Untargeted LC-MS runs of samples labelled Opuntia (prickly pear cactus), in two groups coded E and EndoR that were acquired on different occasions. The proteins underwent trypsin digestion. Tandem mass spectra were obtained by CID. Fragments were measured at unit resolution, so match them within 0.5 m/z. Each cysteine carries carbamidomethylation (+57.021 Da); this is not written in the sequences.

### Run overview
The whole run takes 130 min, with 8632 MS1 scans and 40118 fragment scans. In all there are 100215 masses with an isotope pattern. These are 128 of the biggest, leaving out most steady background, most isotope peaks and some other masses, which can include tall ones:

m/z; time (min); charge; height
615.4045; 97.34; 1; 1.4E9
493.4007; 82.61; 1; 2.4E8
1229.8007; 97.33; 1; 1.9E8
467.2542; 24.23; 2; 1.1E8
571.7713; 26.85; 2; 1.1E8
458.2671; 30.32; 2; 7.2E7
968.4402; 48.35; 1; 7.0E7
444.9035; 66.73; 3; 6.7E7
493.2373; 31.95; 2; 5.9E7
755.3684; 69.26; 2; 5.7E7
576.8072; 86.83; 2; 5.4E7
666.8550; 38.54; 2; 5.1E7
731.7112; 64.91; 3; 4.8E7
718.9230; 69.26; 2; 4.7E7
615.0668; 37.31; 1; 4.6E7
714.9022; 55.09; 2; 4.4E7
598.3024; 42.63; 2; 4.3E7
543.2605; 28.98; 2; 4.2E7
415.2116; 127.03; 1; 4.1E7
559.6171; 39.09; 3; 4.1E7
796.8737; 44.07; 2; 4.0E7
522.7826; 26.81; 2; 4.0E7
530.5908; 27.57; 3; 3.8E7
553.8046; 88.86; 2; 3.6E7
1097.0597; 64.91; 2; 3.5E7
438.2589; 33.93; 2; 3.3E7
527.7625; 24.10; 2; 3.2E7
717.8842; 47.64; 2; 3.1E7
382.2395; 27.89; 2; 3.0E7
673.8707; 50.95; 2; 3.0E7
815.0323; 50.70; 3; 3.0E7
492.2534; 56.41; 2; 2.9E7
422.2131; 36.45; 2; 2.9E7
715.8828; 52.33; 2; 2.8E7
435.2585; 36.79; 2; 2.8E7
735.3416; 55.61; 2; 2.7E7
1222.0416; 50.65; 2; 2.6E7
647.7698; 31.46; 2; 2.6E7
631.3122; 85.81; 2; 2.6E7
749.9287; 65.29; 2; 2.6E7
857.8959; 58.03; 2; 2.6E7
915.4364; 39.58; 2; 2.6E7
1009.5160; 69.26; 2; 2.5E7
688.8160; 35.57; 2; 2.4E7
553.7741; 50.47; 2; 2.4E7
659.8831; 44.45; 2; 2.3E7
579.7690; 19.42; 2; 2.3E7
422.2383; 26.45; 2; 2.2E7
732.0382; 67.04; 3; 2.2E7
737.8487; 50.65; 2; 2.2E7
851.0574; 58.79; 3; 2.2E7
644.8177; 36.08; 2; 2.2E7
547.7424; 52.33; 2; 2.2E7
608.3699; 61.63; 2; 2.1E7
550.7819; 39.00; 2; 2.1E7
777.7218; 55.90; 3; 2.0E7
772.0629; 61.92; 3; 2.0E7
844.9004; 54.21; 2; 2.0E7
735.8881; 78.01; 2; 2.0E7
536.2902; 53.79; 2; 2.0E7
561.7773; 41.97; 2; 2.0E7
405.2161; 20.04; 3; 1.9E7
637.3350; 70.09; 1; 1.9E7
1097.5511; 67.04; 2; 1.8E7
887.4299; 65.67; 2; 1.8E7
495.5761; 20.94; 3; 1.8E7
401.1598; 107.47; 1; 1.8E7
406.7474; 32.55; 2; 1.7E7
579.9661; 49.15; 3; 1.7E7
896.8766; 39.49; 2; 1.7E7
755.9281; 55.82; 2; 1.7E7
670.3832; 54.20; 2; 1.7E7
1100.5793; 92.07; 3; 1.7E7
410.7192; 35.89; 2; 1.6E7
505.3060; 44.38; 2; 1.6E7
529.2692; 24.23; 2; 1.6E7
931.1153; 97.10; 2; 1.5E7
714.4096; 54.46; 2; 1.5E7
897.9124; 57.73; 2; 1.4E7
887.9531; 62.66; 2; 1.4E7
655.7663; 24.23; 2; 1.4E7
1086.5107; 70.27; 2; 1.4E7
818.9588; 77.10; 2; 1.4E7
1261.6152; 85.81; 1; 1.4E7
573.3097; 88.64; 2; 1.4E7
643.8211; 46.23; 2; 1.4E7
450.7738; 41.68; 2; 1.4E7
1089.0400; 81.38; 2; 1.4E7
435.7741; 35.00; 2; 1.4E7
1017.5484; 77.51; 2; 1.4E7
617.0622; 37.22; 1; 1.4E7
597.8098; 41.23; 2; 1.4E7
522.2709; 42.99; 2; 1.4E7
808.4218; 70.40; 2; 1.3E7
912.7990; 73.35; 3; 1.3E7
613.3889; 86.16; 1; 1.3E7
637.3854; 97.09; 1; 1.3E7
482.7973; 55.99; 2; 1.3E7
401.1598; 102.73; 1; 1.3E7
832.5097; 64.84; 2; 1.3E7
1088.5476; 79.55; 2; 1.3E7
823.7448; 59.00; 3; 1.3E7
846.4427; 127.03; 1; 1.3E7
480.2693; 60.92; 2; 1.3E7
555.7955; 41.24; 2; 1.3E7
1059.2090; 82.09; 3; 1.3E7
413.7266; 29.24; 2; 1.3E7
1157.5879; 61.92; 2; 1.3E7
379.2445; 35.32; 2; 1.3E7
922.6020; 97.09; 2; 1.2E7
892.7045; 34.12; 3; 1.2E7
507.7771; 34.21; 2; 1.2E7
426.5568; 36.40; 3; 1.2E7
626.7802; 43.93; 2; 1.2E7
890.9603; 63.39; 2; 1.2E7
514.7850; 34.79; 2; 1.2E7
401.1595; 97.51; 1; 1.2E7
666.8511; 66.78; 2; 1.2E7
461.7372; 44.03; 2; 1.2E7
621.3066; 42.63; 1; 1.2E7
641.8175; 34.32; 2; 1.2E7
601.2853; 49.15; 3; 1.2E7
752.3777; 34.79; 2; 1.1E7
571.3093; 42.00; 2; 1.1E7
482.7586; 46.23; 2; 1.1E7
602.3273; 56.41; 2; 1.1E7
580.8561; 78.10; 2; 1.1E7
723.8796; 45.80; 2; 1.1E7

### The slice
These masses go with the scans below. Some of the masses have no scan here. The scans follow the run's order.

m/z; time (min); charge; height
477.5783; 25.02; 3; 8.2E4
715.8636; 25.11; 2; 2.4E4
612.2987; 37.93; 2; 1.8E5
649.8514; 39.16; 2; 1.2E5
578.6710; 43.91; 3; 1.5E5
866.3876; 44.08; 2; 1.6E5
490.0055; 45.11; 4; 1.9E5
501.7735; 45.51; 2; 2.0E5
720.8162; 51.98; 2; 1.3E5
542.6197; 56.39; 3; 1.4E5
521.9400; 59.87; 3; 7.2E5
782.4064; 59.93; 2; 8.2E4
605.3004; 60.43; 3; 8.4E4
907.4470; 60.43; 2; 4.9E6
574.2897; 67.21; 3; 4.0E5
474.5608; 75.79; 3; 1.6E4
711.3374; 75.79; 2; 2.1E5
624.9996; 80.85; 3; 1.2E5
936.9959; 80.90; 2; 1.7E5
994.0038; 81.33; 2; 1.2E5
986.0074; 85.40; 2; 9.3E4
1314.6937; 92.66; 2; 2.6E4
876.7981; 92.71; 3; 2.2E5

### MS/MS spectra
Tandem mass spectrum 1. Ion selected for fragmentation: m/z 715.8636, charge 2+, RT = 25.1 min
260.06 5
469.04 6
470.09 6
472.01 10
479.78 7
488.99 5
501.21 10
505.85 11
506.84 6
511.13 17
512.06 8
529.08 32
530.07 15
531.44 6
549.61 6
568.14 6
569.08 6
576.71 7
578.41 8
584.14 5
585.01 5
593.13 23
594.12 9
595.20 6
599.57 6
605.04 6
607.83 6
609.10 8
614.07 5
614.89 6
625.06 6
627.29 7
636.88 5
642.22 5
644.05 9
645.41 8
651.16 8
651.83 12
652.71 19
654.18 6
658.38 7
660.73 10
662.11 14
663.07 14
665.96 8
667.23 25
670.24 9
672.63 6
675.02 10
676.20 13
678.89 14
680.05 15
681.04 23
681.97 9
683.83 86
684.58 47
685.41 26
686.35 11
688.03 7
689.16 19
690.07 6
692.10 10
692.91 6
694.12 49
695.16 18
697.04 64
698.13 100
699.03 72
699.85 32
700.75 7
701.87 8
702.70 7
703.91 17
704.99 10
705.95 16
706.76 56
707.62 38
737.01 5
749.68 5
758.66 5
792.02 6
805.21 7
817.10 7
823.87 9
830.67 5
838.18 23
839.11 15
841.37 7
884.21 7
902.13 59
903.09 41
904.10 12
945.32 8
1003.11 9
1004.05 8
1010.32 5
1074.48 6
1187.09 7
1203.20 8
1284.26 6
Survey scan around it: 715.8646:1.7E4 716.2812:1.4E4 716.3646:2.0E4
Shortlist:
  KVEATPPDGM(ox)ELK (99%)
Ions assigned:
| m/z | ion |
|---|---|
| 902.13 | y8 |
| 706.76 | p-18^2+ |
| 903.09 | y8 isotope |
| 529.08 | b5 |
| 838.18 | b8 |
| 593.13 | y5 |
| 511.13 | b5-18 |
| 839.11 | b8 isotope |
| 651.83 | y12^2+ |
| 501.21 | a5 |
| 594.12 | y5 isotope |
| 1003.11 | y9 |
| 1203.20 | y11 |
| 609.10 | b6-17 |
| 884.21 | y8-18 |
| 805.21 | y7 |
| 260.06 | y2 |

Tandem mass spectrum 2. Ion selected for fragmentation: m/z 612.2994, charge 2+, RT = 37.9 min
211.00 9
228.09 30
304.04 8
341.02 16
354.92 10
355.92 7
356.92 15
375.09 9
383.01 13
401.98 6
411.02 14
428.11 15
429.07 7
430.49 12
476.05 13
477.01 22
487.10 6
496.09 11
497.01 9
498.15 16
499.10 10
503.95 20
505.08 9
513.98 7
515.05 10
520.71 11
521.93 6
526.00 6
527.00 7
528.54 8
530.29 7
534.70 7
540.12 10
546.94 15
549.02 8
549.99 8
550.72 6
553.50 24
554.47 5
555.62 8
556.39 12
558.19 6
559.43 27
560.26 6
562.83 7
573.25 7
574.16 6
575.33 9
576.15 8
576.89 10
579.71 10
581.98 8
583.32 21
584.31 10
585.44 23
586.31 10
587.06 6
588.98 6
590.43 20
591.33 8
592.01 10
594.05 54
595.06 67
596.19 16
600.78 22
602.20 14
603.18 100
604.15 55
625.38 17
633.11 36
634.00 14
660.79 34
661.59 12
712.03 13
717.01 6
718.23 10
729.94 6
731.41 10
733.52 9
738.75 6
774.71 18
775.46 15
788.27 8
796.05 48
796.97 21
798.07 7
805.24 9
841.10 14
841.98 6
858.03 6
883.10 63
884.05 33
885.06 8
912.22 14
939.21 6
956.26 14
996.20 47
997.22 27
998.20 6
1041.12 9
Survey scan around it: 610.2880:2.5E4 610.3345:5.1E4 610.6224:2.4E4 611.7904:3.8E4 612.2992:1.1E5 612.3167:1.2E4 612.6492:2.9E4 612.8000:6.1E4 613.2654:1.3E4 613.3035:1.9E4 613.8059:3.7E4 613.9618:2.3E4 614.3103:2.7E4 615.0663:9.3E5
Shortlist:
  LNLSYEEAER (99%)
Ions assigned:
| m/z | ion |
|---|---|
| 603.18 | p-18^2+ |
| 883.10 | y7 |
| 796.05 | y6 |
| 996.20 | y8 |
| 633.11 | y5 |
| 884.05 | y7 isotope |
| 228.09 | b2 |
| 997.22 | y8 isotope |
| 796.97 | y6 isotope |
| 503.95 | y4 |
| 341.02 | b3 |
| 428.11 | b4 |
| 356.92 | y3-18 |
| 411.02 | b4-17 |
| 634.00 | y5 isotope |
| 375.09 | y3 |
| 505.08 | y4 isotope |
| 211.00 | b2-17 |
| 304.04 | y2 |
| 555.62 | y9^2+ |
| 487.10 | y4-17 |

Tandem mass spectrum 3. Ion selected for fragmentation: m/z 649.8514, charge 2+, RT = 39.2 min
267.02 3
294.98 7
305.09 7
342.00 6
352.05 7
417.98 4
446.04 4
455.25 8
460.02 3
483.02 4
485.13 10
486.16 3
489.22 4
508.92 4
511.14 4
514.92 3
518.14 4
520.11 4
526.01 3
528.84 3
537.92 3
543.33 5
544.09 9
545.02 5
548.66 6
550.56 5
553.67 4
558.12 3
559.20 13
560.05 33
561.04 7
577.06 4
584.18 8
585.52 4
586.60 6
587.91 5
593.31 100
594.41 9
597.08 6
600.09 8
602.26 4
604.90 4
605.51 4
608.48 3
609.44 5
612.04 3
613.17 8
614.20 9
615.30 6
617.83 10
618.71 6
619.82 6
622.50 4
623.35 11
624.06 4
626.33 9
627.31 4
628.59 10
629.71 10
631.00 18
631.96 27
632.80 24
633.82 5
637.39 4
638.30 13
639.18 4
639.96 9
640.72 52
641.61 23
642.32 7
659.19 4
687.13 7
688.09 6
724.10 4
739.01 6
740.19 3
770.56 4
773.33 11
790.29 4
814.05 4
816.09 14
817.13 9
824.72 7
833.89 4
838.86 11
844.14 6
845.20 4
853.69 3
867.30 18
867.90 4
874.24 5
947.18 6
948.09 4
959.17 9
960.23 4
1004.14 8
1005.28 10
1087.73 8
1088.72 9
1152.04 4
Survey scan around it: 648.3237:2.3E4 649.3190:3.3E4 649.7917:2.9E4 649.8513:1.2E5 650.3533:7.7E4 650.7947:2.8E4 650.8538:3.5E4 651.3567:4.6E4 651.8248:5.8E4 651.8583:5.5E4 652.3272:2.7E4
Shortlist:
  LPEDANVAAISAK (99%)
Ions assigned:
| m/z | ion |
|---|---|
| 593.31 | y12^2+ |
| 640.72 | p-18^2+ |
| 560.05 | y6 |
| 773.33 | y8 |
| 959.17 | y10 |
| 639.96 | b6 |
| 561.04 | y6 isotope |
| 305.09 | y3 |
| 489.22 | y5 |
| 960.23 | y10 isotope |
| 659.19 | y7 |
| 417.98 | y4 |
| 526.01 | b5 |

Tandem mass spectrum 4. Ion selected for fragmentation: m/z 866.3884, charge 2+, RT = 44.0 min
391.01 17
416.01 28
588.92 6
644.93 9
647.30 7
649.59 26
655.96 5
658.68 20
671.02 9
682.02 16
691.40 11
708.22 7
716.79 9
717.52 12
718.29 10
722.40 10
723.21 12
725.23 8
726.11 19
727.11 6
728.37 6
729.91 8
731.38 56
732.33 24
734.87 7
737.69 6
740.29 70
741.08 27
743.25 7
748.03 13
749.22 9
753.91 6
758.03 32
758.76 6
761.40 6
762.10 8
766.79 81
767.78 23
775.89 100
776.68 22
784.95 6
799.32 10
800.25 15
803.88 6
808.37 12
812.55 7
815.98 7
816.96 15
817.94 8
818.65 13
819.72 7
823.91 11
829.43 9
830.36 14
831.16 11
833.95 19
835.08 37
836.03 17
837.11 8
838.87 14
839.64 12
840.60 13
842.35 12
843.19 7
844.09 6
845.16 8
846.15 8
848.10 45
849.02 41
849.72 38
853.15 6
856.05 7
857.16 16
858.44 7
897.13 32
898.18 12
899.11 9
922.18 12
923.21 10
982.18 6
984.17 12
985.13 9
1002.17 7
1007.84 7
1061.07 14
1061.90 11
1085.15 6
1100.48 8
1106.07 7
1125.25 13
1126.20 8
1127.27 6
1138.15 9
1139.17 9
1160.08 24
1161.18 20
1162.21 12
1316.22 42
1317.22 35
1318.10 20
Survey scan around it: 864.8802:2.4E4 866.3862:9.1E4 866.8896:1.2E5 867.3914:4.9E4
Shortlist:
  YM(ox)HGAATSPEVGVYAY (99%)
Ions assigned:
| m/z | ion |
|---|---|
| 775.89 | b15^2+ or y15-18^2+ |
| 740.29 | b14^2+ |
| 1316.22 | b13 |
| 835.08 | b8 |
| 1317.22 | b13 isotope |
| 897.13 | y8 |
| 416.01 | y3 |
| 1160.08 | b11 |
| 1161.18 | b11 isotope |
| 836.03 | b8 isotope |
| 857.16 | p-18^2+ |
| 800.25 | y7 |
| 1061.07 | b10 |
| 748.03 | b7 |
| 898.18 | y8 isotope |
| 984.17 | y9 |
| 1061.90 | b10 isotope |
| 985.13 | y9 isotope |
| 671.02 | y6 |
| 729.91 | b7-18 |
| 1085.15 | y10 |

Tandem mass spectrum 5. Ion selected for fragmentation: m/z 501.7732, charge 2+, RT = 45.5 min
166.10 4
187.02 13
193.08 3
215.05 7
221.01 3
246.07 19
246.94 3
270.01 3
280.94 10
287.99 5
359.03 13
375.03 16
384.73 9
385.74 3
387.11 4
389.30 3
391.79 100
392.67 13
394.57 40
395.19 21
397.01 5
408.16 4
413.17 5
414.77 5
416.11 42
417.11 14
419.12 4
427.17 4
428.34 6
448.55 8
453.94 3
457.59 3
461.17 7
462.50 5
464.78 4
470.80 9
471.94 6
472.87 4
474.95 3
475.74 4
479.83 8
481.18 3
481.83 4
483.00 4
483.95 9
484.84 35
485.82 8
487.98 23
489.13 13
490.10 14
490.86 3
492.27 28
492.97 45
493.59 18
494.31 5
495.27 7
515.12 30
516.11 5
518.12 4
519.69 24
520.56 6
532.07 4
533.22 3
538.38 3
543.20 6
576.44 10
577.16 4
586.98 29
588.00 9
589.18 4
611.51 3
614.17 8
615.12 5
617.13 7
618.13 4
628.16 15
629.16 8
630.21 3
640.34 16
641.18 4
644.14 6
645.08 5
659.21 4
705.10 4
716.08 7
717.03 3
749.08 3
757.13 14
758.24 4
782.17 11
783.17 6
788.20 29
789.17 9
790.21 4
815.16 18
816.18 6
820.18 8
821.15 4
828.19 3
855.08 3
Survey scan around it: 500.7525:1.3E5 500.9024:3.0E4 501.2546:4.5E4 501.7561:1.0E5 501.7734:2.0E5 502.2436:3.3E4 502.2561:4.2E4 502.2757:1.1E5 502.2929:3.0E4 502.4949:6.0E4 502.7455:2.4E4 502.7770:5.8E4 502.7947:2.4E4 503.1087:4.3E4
Shortlist:
  DVCIVGIAR (98%)
Ions assigned:
| m/z | ion |
|---|---|
| 492.97 | p-18^2+ |
| 416.11 | y4 |
| 394.57 | y7^2+ |
| 515.12 | y5 |
| 788.20 | y7 |
| 586.98 | b5 |
| 487.98 | b4 |
| 246.07 | y2 |
| 375.03 | b3 |
| 628.16 | y6 |
| 417.11 | y4 isotope |
| 757.13 | b7 |
| 359.03 | y3 |
| 187.02 | a2 |
| 588.00 | b5 isotope |
| 789.17 | y7 isotope |
| 629.16 | y6 isotope |
| 644.14 | b6 |
| 516.11 | y5 isotope |
| 758.24 | b7 isotope |
| 828.19 | b8 |

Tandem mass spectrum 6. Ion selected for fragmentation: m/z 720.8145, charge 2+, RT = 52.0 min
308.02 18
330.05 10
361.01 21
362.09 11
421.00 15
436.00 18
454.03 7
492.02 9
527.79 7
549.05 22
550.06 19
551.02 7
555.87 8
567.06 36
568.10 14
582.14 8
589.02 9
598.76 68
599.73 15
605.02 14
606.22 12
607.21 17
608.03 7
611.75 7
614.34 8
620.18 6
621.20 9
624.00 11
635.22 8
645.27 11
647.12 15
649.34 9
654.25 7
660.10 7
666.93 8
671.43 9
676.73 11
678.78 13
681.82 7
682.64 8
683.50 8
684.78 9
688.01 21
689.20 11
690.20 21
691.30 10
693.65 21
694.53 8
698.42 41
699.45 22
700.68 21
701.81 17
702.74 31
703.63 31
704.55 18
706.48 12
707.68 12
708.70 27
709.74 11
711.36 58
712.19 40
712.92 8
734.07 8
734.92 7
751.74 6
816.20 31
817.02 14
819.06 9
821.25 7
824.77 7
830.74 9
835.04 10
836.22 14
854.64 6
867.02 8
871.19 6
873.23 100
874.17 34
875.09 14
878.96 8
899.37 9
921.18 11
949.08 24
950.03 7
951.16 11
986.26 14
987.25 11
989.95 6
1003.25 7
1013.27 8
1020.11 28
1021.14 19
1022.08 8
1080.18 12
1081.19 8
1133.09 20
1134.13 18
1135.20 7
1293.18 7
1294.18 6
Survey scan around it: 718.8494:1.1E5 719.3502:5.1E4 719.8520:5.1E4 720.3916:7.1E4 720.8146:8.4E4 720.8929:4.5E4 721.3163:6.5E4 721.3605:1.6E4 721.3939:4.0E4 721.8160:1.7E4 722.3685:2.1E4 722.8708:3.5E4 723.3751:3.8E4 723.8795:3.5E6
Shortlist:
  FCIANTEEDWR (99%)
Ions assigned:
| m/z | ion |
|---|---|
| 711.36 | p-18^2+ |
| 567.06 | y9^2+ |
| 1020.11 | y8 |
| 949.08 | y7 |
| 361.01 | y2 |
| 1133.09 | y9 |
| 1021.14 | y8 isotope |
| 308.02 | b2 |
| 421.00 | b3 |
| 647.12 | y10^2+ |
| 836.22 | b7 |
| 605.02 | y4 |
| 1080.18 | b9 |
| 835.04 | y6 |
| 819.06 | b7-17 |
| 492.02 | b4 |
| 589.02 | b5-17 |
| 1081.19 | b9 isotope |
| 734.07 | y5 |
| 1003.25 | y8-17 |
| 950.03 | y7 isotope |
| 1293.18 | y10 |
| 1294.18 | y10 isotope |

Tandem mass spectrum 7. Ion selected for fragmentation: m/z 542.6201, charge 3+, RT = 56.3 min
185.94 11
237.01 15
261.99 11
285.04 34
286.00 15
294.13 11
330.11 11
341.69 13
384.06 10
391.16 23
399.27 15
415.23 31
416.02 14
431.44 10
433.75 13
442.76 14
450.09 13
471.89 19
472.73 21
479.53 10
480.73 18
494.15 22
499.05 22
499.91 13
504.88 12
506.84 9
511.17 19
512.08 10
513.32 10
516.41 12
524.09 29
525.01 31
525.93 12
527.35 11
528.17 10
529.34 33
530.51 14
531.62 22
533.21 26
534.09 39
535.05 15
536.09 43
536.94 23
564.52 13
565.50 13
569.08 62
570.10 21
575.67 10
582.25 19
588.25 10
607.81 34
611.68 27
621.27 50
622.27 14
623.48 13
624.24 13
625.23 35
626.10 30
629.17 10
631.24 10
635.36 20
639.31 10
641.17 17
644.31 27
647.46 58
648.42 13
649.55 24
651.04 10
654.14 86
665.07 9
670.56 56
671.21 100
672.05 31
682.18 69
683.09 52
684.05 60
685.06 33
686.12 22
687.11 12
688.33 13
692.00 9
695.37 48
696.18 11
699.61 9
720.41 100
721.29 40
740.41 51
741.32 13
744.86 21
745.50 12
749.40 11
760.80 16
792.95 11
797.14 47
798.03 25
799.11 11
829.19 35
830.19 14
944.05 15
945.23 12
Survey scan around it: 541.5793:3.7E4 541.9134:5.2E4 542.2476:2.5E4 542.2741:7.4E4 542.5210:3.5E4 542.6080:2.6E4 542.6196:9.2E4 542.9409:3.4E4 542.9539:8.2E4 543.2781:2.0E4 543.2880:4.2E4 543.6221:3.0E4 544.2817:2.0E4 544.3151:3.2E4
Shortlist:
  HVEFGNLFLGHLDK (99%)
Ions assigned:
| m/z | ion |
|---|---|
| 682.18 | y6 |
| 569.08 | y5 |
| 684.05 | b6 |
| 740.41 | b13^2+ |
| 695.37 | y12^2+ |
| 797.14 | b7 |
| 829.19 | y7 |
| 529.34 | b9^2+ |
| 685.06 | b6 isotope |
| 415.23 | y7^2+ |
| 798.03 | b7 isotope |
| 472.73 | b8^2+ |
| 744.86 | y13^2+ |
| 399.27 | b7^2+ |
| 237.01 | b2 |
| 830.19 | y7 isotope |
| 261.99 | y2 |
| 512.08 | y4 |

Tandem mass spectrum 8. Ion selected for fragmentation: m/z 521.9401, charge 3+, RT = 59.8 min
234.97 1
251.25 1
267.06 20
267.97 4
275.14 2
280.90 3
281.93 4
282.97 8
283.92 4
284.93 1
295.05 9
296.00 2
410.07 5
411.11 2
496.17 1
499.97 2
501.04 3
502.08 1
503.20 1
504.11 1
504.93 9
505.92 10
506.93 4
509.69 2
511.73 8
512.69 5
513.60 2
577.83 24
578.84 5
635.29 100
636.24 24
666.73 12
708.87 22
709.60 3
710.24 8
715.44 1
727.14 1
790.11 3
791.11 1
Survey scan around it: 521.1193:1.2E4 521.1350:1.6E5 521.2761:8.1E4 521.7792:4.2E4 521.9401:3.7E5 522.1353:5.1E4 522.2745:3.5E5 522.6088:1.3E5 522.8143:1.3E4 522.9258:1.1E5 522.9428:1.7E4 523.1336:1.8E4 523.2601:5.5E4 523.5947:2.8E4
Shortlist:
  FFDPLGLASDPEKK (99%)
Ions assigned:
| m/z | ion |
|---|---|
| 635.29 | y12^2+ |
| 577.83 | y11^2+ |
| 708.87 | y13^2+ |
| 267.06 | a2 |
| 295.05 | b2 |
| 410.07 | b3 |
| 501.04 | y4 |
| 790.11 | b7 |
| 275.14 | y2 |
| 411.11 | b3 isotope |
| 502.08 | y4 isotope |
| 791.11 | b7 isotope |

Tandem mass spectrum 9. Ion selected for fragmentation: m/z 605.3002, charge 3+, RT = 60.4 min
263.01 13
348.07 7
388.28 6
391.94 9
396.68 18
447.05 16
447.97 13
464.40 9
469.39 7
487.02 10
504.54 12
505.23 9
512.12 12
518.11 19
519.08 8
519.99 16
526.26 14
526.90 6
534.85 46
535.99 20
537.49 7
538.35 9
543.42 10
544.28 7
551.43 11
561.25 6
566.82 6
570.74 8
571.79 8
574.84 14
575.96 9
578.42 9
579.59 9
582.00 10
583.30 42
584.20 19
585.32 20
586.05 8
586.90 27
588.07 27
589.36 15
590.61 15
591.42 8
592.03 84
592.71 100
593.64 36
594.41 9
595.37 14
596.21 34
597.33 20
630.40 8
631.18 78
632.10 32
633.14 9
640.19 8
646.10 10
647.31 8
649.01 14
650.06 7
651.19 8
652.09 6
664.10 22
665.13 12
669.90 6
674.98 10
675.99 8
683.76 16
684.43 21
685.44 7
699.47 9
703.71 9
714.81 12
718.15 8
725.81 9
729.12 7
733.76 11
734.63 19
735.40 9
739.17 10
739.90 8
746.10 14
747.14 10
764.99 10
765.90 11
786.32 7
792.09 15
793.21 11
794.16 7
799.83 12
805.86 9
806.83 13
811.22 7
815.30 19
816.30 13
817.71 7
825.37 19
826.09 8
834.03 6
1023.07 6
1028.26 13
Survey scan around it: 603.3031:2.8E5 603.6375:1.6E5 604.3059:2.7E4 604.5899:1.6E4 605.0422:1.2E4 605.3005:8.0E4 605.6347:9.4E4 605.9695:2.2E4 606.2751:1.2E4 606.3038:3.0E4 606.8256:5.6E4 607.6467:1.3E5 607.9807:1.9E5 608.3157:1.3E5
Shortlist:
  LAYVALDFEQESETAK (98%)
Ions assigned:
| m/z | ion |
|---|---|
| 592.71 | y10^2+ |
| 631.18 | b6 |
| 534.85 | y9^2+ |
| 583.30 | y10-18^2+ |
| 632.10 | b6 isotope |
| 664.10 | y6 |
| 684.43 | y12^2+ |
| 815.30 | y14^2+ |
| 518.11 | b5 |
| 447.05 | b4 or b8^2+ |
| 683.76 | b12^2+ |
| 665.13 | y6 isotope |
| 733.76 | y13^2+ |
| 646.10 | y6-18 |
| 519.08 | b5 isotope |
| 348.07 | b3 |

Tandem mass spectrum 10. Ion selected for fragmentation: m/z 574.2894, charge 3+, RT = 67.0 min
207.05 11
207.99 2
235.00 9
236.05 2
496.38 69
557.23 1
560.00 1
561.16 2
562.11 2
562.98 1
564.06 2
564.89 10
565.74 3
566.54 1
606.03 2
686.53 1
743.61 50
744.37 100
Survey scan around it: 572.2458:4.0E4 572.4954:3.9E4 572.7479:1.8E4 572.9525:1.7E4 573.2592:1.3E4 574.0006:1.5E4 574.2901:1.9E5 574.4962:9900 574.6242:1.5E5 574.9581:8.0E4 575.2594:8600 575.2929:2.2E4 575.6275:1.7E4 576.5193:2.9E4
Shortlist:
  SFPSGIEALADYVHSK (65%)
Ions assigned:
| m/z | ion |
|---|---|
| 744.37 | b14^2+ or y14^2+ |
| 496.38 | y14^3+ |
| 207.05 | a2 |
| 235.00 | b2 |
| 561.16 | a6 |

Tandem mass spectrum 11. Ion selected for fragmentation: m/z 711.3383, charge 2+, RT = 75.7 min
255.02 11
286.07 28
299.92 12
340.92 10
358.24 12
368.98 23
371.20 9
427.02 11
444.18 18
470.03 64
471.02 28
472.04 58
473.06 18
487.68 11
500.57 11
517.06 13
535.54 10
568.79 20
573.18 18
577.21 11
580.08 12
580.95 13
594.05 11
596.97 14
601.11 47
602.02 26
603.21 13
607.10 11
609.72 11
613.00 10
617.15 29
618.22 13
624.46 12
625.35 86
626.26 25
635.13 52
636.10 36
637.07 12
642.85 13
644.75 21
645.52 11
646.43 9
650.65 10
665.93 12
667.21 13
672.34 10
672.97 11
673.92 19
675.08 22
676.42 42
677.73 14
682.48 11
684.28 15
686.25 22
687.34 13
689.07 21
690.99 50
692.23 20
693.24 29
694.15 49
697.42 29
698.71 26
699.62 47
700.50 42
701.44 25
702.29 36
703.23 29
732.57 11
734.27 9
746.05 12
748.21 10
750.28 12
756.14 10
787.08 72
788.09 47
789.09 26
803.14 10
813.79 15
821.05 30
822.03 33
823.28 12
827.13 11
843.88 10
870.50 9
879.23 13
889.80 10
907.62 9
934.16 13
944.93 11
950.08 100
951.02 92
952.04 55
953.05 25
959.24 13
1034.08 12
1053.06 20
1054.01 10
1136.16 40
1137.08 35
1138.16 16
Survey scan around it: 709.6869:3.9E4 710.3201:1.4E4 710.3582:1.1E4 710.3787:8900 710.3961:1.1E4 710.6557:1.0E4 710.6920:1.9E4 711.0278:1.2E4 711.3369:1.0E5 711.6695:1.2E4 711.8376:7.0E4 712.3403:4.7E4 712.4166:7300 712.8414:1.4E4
Shortlist:
  TALWYWMTNVH (99%)
Ions assigned:
| m/z | ion |
|---|---|
| 950.08 | y7 |
| 625.35 | y9^2+ |
| 787.08 | y6 |
| 470.03 | y4 |
| 472.04 | b4 |
| 635.13 | b5 |
| 601.11 | y5 |
| 788.09 | y6 isotope |
| 1136.16 | y8 |
| 702.29 | p-18^2+ |
| 1137.08 | y8 isotope |
| 821.05 | b6 |
| 617.15 | b5-18 |
| 286.07 | b3 |
| 368.98 | y3 |
| 473.06 | b4 isotope |
| 934.16 | b7-18 |
| 618.22 | b5-18 isotope |
| 255.02 | y2 |
| 803.14 | b6-18 |

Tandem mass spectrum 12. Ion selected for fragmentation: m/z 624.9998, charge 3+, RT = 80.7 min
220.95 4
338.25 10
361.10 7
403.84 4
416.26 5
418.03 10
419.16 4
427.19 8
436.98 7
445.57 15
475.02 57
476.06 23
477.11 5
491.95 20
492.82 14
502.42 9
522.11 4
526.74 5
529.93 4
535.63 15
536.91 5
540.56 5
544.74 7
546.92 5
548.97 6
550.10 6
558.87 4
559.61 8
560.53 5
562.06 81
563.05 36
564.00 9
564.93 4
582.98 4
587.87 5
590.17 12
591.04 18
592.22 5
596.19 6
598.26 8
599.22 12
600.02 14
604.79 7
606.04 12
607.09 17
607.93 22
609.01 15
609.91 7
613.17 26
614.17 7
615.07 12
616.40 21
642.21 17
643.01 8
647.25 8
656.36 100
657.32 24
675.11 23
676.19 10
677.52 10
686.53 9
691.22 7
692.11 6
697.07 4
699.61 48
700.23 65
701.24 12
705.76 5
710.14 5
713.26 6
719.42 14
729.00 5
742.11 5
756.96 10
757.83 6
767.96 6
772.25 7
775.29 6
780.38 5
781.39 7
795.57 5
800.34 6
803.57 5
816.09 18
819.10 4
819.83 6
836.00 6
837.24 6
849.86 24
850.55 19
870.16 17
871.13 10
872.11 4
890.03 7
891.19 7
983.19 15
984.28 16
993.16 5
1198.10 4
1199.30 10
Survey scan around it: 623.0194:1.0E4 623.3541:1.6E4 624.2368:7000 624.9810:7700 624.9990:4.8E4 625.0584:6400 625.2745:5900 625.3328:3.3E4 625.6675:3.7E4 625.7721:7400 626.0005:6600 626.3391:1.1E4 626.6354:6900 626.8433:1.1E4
Shortlist:
  LEALSDQIISQISGGWR (99%)
Ions assigned:
| m/z | ion |
|---|---|
| 656.36 | b12^2+ |
| 562.06 | y5 |
| 700.23 | b13^2+ |
| 475.02 | y4 |
| 563.05 | y5 isotope |
| 849.86 | b16^2+ |
| 476.06 | y4 isotope |
| 675.11 | y6 |
| 491.95 | b9^2+ |
| 816.09 | y15^2+ |
| 870.16 | b8 |
| 535.63 | b10^2+ |
| 445.57 | y8^2+ |
| 719.42 | b14-18^2+ |
| 676.19 | y6 isotope |
| 338.25 | y6^2+ |
| 418.03 | y3 |
| 756.96 | b15^2+ |
| 871.13 | b8 isotope |
| 502.42 | y9^2+ |
| 647.25 | b12-18^2+ |
| 361.10 | y2 |
| 780.38 | y14^2+ |

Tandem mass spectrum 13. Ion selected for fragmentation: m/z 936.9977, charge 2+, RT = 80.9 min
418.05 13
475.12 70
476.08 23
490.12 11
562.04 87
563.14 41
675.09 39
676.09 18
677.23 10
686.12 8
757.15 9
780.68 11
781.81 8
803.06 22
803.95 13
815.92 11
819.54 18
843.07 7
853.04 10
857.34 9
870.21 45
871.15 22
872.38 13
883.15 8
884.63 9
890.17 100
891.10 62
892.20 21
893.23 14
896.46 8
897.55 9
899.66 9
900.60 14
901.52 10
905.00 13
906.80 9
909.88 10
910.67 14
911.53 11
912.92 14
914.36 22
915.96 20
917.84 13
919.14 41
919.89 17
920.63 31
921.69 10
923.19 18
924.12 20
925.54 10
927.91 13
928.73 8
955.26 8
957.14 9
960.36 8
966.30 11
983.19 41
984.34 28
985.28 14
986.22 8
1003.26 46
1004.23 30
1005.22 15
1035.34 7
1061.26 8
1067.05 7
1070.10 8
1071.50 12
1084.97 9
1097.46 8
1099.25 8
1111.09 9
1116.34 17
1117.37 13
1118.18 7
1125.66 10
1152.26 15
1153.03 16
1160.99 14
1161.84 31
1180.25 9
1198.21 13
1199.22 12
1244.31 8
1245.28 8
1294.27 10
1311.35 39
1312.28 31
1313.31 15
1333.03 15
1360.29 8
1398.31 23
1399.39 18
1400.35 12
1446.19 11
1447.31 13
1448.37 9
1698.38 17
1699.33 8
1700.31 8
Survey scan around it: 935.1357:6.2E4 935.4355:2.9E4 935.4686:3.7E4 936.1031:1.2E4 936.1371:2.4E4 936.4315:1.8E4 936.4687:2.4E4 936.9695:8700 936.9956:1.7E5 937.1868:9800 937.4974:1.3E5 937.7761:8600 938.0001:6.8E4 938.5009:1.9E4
The same neutral mass as scan 12, in a different charge state and at about the same time. Shared peaks include scan 12's b8, y3, y4, y5, y6 and y15^2+.
Shortlist:
  LEALSDQIISQISGGWR (99%)
Ions assigned:
| m/z | ion |
|---|---|
| 890.17 | y8 |
| 562.04 | y5 |
| 475.12 | y4 |
| 891.10 | y8 isotope |
| 1003.26 | y9 |
| 870.21 | b8 |
| 983.19 | b9 |
| 563.14 | y5 isotope |
| 675.09 | y6 |
| 1311.35 | b12 |
| 1312.28 | b12 isotope |
| 1004.23 | y9 isotope |
| 984.34 | b9 isotope |
| 476.08 | y4 isotope |
| 1398.31 | b13 |
| 803.06 | y7 |
| 871.15 | b8 isotope |
| 676.09 | y6 isotope |
| 1399.39 | b13 isotope |
| 1116.34 | y10 |
| 1117.37 | y10 isotope |
| 418.05 | y3 |
| 927.91 | p-18^2+ |
| 1198.21 | b11 |
| 803.95 | y7 isotope |
| 1199.22 | b11 isotope |
| 966.30 | b9-17 |
| 815.92 | y15^2+ |
| 757.15 | b7 |
| 1244.31 | y11 |
| 1245.28 | y11 isotope |
| 1070.10 | b10 |

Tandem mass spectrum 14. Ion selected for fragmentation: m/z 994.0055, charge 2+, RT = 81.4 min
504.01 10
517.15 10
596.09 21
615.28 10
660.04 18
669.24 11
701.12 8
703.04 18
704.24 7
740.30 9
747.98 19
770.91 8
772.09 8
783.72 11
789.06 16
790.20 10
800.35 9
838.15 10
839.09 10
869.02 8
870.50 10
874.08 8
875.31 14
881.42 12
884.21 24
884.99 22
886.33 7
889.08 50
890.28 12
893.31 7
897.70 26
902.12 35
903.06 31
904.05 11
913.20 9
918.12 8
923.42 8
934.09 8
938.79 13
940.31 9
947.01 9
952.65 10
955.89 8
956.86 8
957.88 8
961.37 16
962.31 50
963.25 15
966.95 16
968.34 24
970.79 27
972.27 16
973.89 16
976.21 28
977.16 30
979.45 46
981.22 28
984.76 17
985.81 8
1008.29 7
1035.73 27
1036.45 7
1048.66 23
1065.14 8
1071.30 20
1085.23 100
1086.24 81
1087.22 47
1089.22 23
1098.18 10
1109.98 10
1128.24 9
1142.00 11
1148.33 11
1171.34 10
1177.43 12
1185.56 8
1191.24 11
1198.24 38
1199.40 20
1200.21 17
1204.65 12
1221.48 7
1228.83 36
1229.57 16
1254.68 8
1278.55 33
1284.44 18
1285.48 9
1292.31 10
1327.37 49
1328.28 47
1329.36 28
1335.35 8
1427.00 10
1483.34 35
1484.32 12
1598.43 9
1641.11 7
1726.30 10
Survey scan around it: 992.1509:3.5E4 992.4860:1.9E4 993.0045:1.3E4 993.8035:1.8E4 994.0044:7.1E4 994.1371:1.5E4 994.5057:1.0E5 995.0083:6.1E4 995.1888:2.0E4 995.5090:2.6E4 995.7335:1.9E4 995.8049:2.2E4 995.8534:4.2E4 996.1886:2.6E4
Shortlist:
  LM(ox)GADGVELPVWWGIAEK (99%)
Ions assigned:
| m/z | ion |
|---|---|
| 1085.23 | y9 |
| 1086.24 | y9 isotope |
| 889.08 | y7 |
| 1327.37 | y11 |
| 1328.28 | y11 isotope |
| 1198.24 | y10 |
| 902.12 | b9 |
| 1483.34 | y13 |
| 981.22 | b10-18 |
| 884.21 | b9-18 |
| 1199.40 | y10 isotope |
| 1284.44 | b12 |
| 660.04 | b7 |
| 703.04 | y6 |
| 984.76 | p-18^2+ |
| 789.06 | b8 |
| 1484.32 | y13 isotope |
| 790.20 | b8 isotope |
| 1098.18 | b11 |
| 517.15 | y5 |
| 504.01 | b5 |
| 1285.48 | b12 isotope |
| 1598.43 | y14 |
| 770.91 | b8-18 |

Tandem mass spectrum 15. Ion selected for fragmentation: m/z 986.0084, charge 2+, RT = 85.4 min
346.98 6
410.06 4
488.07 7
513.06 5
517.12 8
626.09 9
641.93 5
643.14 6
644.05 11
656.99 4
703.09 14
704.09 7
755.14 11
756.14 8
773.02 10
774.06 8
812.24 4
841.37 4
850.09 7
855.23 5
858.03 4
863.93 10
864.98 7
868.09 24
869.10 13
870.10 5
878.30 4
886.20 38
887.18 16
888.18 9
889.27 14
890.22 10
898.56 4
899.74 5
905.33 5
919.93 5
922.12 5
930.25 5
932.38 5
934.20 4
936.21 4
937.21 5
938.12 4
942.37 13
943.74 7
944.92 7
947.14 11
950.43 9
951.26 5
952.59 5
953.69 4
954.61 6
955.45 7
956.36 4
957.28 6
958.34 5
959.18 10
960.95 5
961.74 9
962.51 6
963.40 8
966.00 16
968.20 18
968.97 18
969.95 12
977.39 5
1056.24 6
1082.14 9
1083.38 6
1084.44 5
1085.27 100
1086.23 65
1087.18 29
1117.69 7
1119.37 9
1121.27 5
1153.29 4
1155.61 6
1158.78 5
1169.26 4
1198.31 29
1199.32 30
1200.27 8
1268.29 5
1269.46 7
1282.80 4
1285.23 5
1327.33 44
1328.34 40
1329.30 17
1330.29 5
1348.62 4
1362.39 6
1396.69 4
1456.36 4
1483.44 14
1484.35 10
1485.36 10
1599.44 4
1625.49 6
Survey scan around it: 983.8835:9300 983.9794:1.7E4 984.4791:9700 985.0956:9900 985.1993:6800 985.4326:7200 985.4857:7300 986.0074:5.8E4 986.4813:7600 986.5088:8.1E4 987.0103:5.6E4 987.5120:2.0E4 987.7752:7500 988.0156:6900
Relative to scan 14, the neutral mass is about 15.99 Da lighter. The peaks in common include scan 14's y5, y6, y7, y9, y10, y11 and y13. Moved by the same mass: that scan's b5 to 488.07, b7 to 644.05, b8 to 773.02, b9 to 886.20, b11 to 1082.14.
Shortlist:
  LMGADGVELPVWWGIAEK (99%)
Ions assigned:
| m/z | ion |
|---|---|
| 1085.27 | y9 |
| 1086.23 | y9 isotope |
| 1327.33 | y11 |
| 1328.34 | y11 isotope |
| 886.20 | b9 |
| 1198.31 | y10 |
| 868.09 | b9-18 |
| 887.18 | b9 isotope |
| 703.09 | y6 |
| 889.27 | y7 |
| 1483.44 | y13 |
| 869.10 | b9-18 isotope |
| 755.14 | b8-18 |
| 644.05 | b7 |
| 773.02 | b8 |
| 863.93 | y16^2+ |
| 1484.35 | y13 isotope |
| 626.09 | b7-18 |
| 1082.14 | b11 |
| 517.12 | y5 |
| 704.09 | y6 isotope |
| 488.07 | b5 |
| 346.98 | y3 |
| 1268.29 | b12 |

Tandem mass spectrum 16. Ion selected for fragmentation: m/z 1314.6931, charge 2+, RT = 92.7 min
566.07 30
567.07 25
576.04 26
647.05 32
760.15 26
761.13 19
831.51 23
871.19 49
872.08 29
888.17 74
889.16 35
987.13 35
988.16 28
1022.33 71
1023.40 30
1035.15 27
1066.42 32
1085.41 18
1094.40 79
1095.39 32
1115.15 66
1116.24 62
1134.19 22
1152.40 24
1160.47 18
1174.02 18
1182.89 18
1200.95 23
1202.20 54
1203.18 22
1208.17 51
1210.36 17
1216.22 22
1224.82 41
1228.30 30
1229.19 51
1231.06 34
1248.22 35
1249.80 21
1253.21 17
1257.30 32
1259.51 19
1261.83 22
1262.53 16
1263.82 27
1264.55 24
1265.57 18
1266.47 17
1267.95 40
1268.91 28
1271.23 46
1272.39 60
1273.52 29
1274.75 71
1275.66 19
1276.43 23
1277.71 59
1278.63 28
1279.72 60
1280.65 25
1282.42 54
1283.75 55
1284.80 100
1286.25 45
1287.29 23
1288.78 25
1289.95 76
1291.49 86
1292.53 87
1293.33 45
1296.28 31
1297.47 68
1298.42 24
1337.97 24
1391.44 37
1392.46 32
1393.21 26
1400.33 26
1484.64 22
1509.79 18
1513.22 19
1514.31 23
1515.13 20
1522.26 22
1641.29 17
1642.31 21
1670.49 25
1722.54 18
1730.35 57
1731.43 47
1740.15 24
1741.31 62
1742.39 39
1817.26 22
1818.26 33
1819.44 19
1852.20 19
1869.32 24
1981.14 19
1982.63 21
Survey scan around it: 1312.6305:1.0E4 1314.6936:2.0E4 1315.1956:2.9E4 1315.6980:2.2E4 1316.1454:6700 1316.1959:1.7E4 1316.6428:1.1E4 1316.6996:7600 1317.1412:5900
Shortlist:
  VLLDGSPESPLEYIQVQIANVESK (99%)
Ions assigned:
| m/z | ion |
|---|---|
| 1741.31 | b16 |
| 1229.19 | y11 |
| 1742.39 | b16 isotope |
| 1818.26 | y16 |
| 1066.42 | y19^2+ |
| 1869.32 | b17 |
| 1152.40 | y21^2+ |
| 1642.31 | b15 |
| 1852.20 | b17-17 |
| 1819.44 | y16 isotope |

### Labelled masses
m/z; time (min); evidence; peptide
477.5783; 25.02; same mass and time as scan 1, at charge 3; KVEATPPDGM(ox)ELK
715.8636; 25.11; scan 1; KVEATPPDGM(ox)ELK
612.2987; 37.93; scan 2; LNLSYEEAER
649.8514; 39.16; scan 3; LPEDANVAAISAK
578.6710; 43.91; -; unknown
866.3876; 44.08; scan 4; YM(ox)HGAATSPEVGVYAY
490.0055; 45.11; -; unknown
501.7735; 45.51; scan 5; DVCIVGIAR
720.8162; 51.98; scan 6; FCIANTEEDWR
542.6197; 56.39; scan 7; HVEFGNLFLGHLDK
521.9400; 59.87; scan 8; FFDPLGLASDPEKK
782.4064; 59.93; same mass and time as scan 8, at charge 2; FFDPLGLASDPEKK
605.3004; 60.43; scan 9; LAYVALDFEQESETAK
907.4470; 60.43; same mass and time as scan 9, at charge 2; LAYVALDFEQESETAK
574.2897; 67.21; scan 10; SFPSGIEALADYVHSK (uncertain)
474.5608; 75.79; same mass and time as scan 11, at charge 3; TALWYWMTNVH
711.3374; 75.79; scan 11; TALWYWMTNVH
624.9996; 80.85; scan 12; LEALSDQIISQISGGWR
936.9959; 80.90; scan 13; LEALSDQIISQISGGWR
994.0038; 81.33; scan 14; LM(ox)GADGVELPVWWGIAEK
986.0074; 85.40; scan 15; LMGADGVELPVWWGIAEK
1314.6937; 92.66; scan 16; VLLDGSPESPLEYIQVQIANVESK
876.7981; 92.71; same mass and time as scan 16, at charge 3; VLLDGSPESPLEYIQVQIANVESK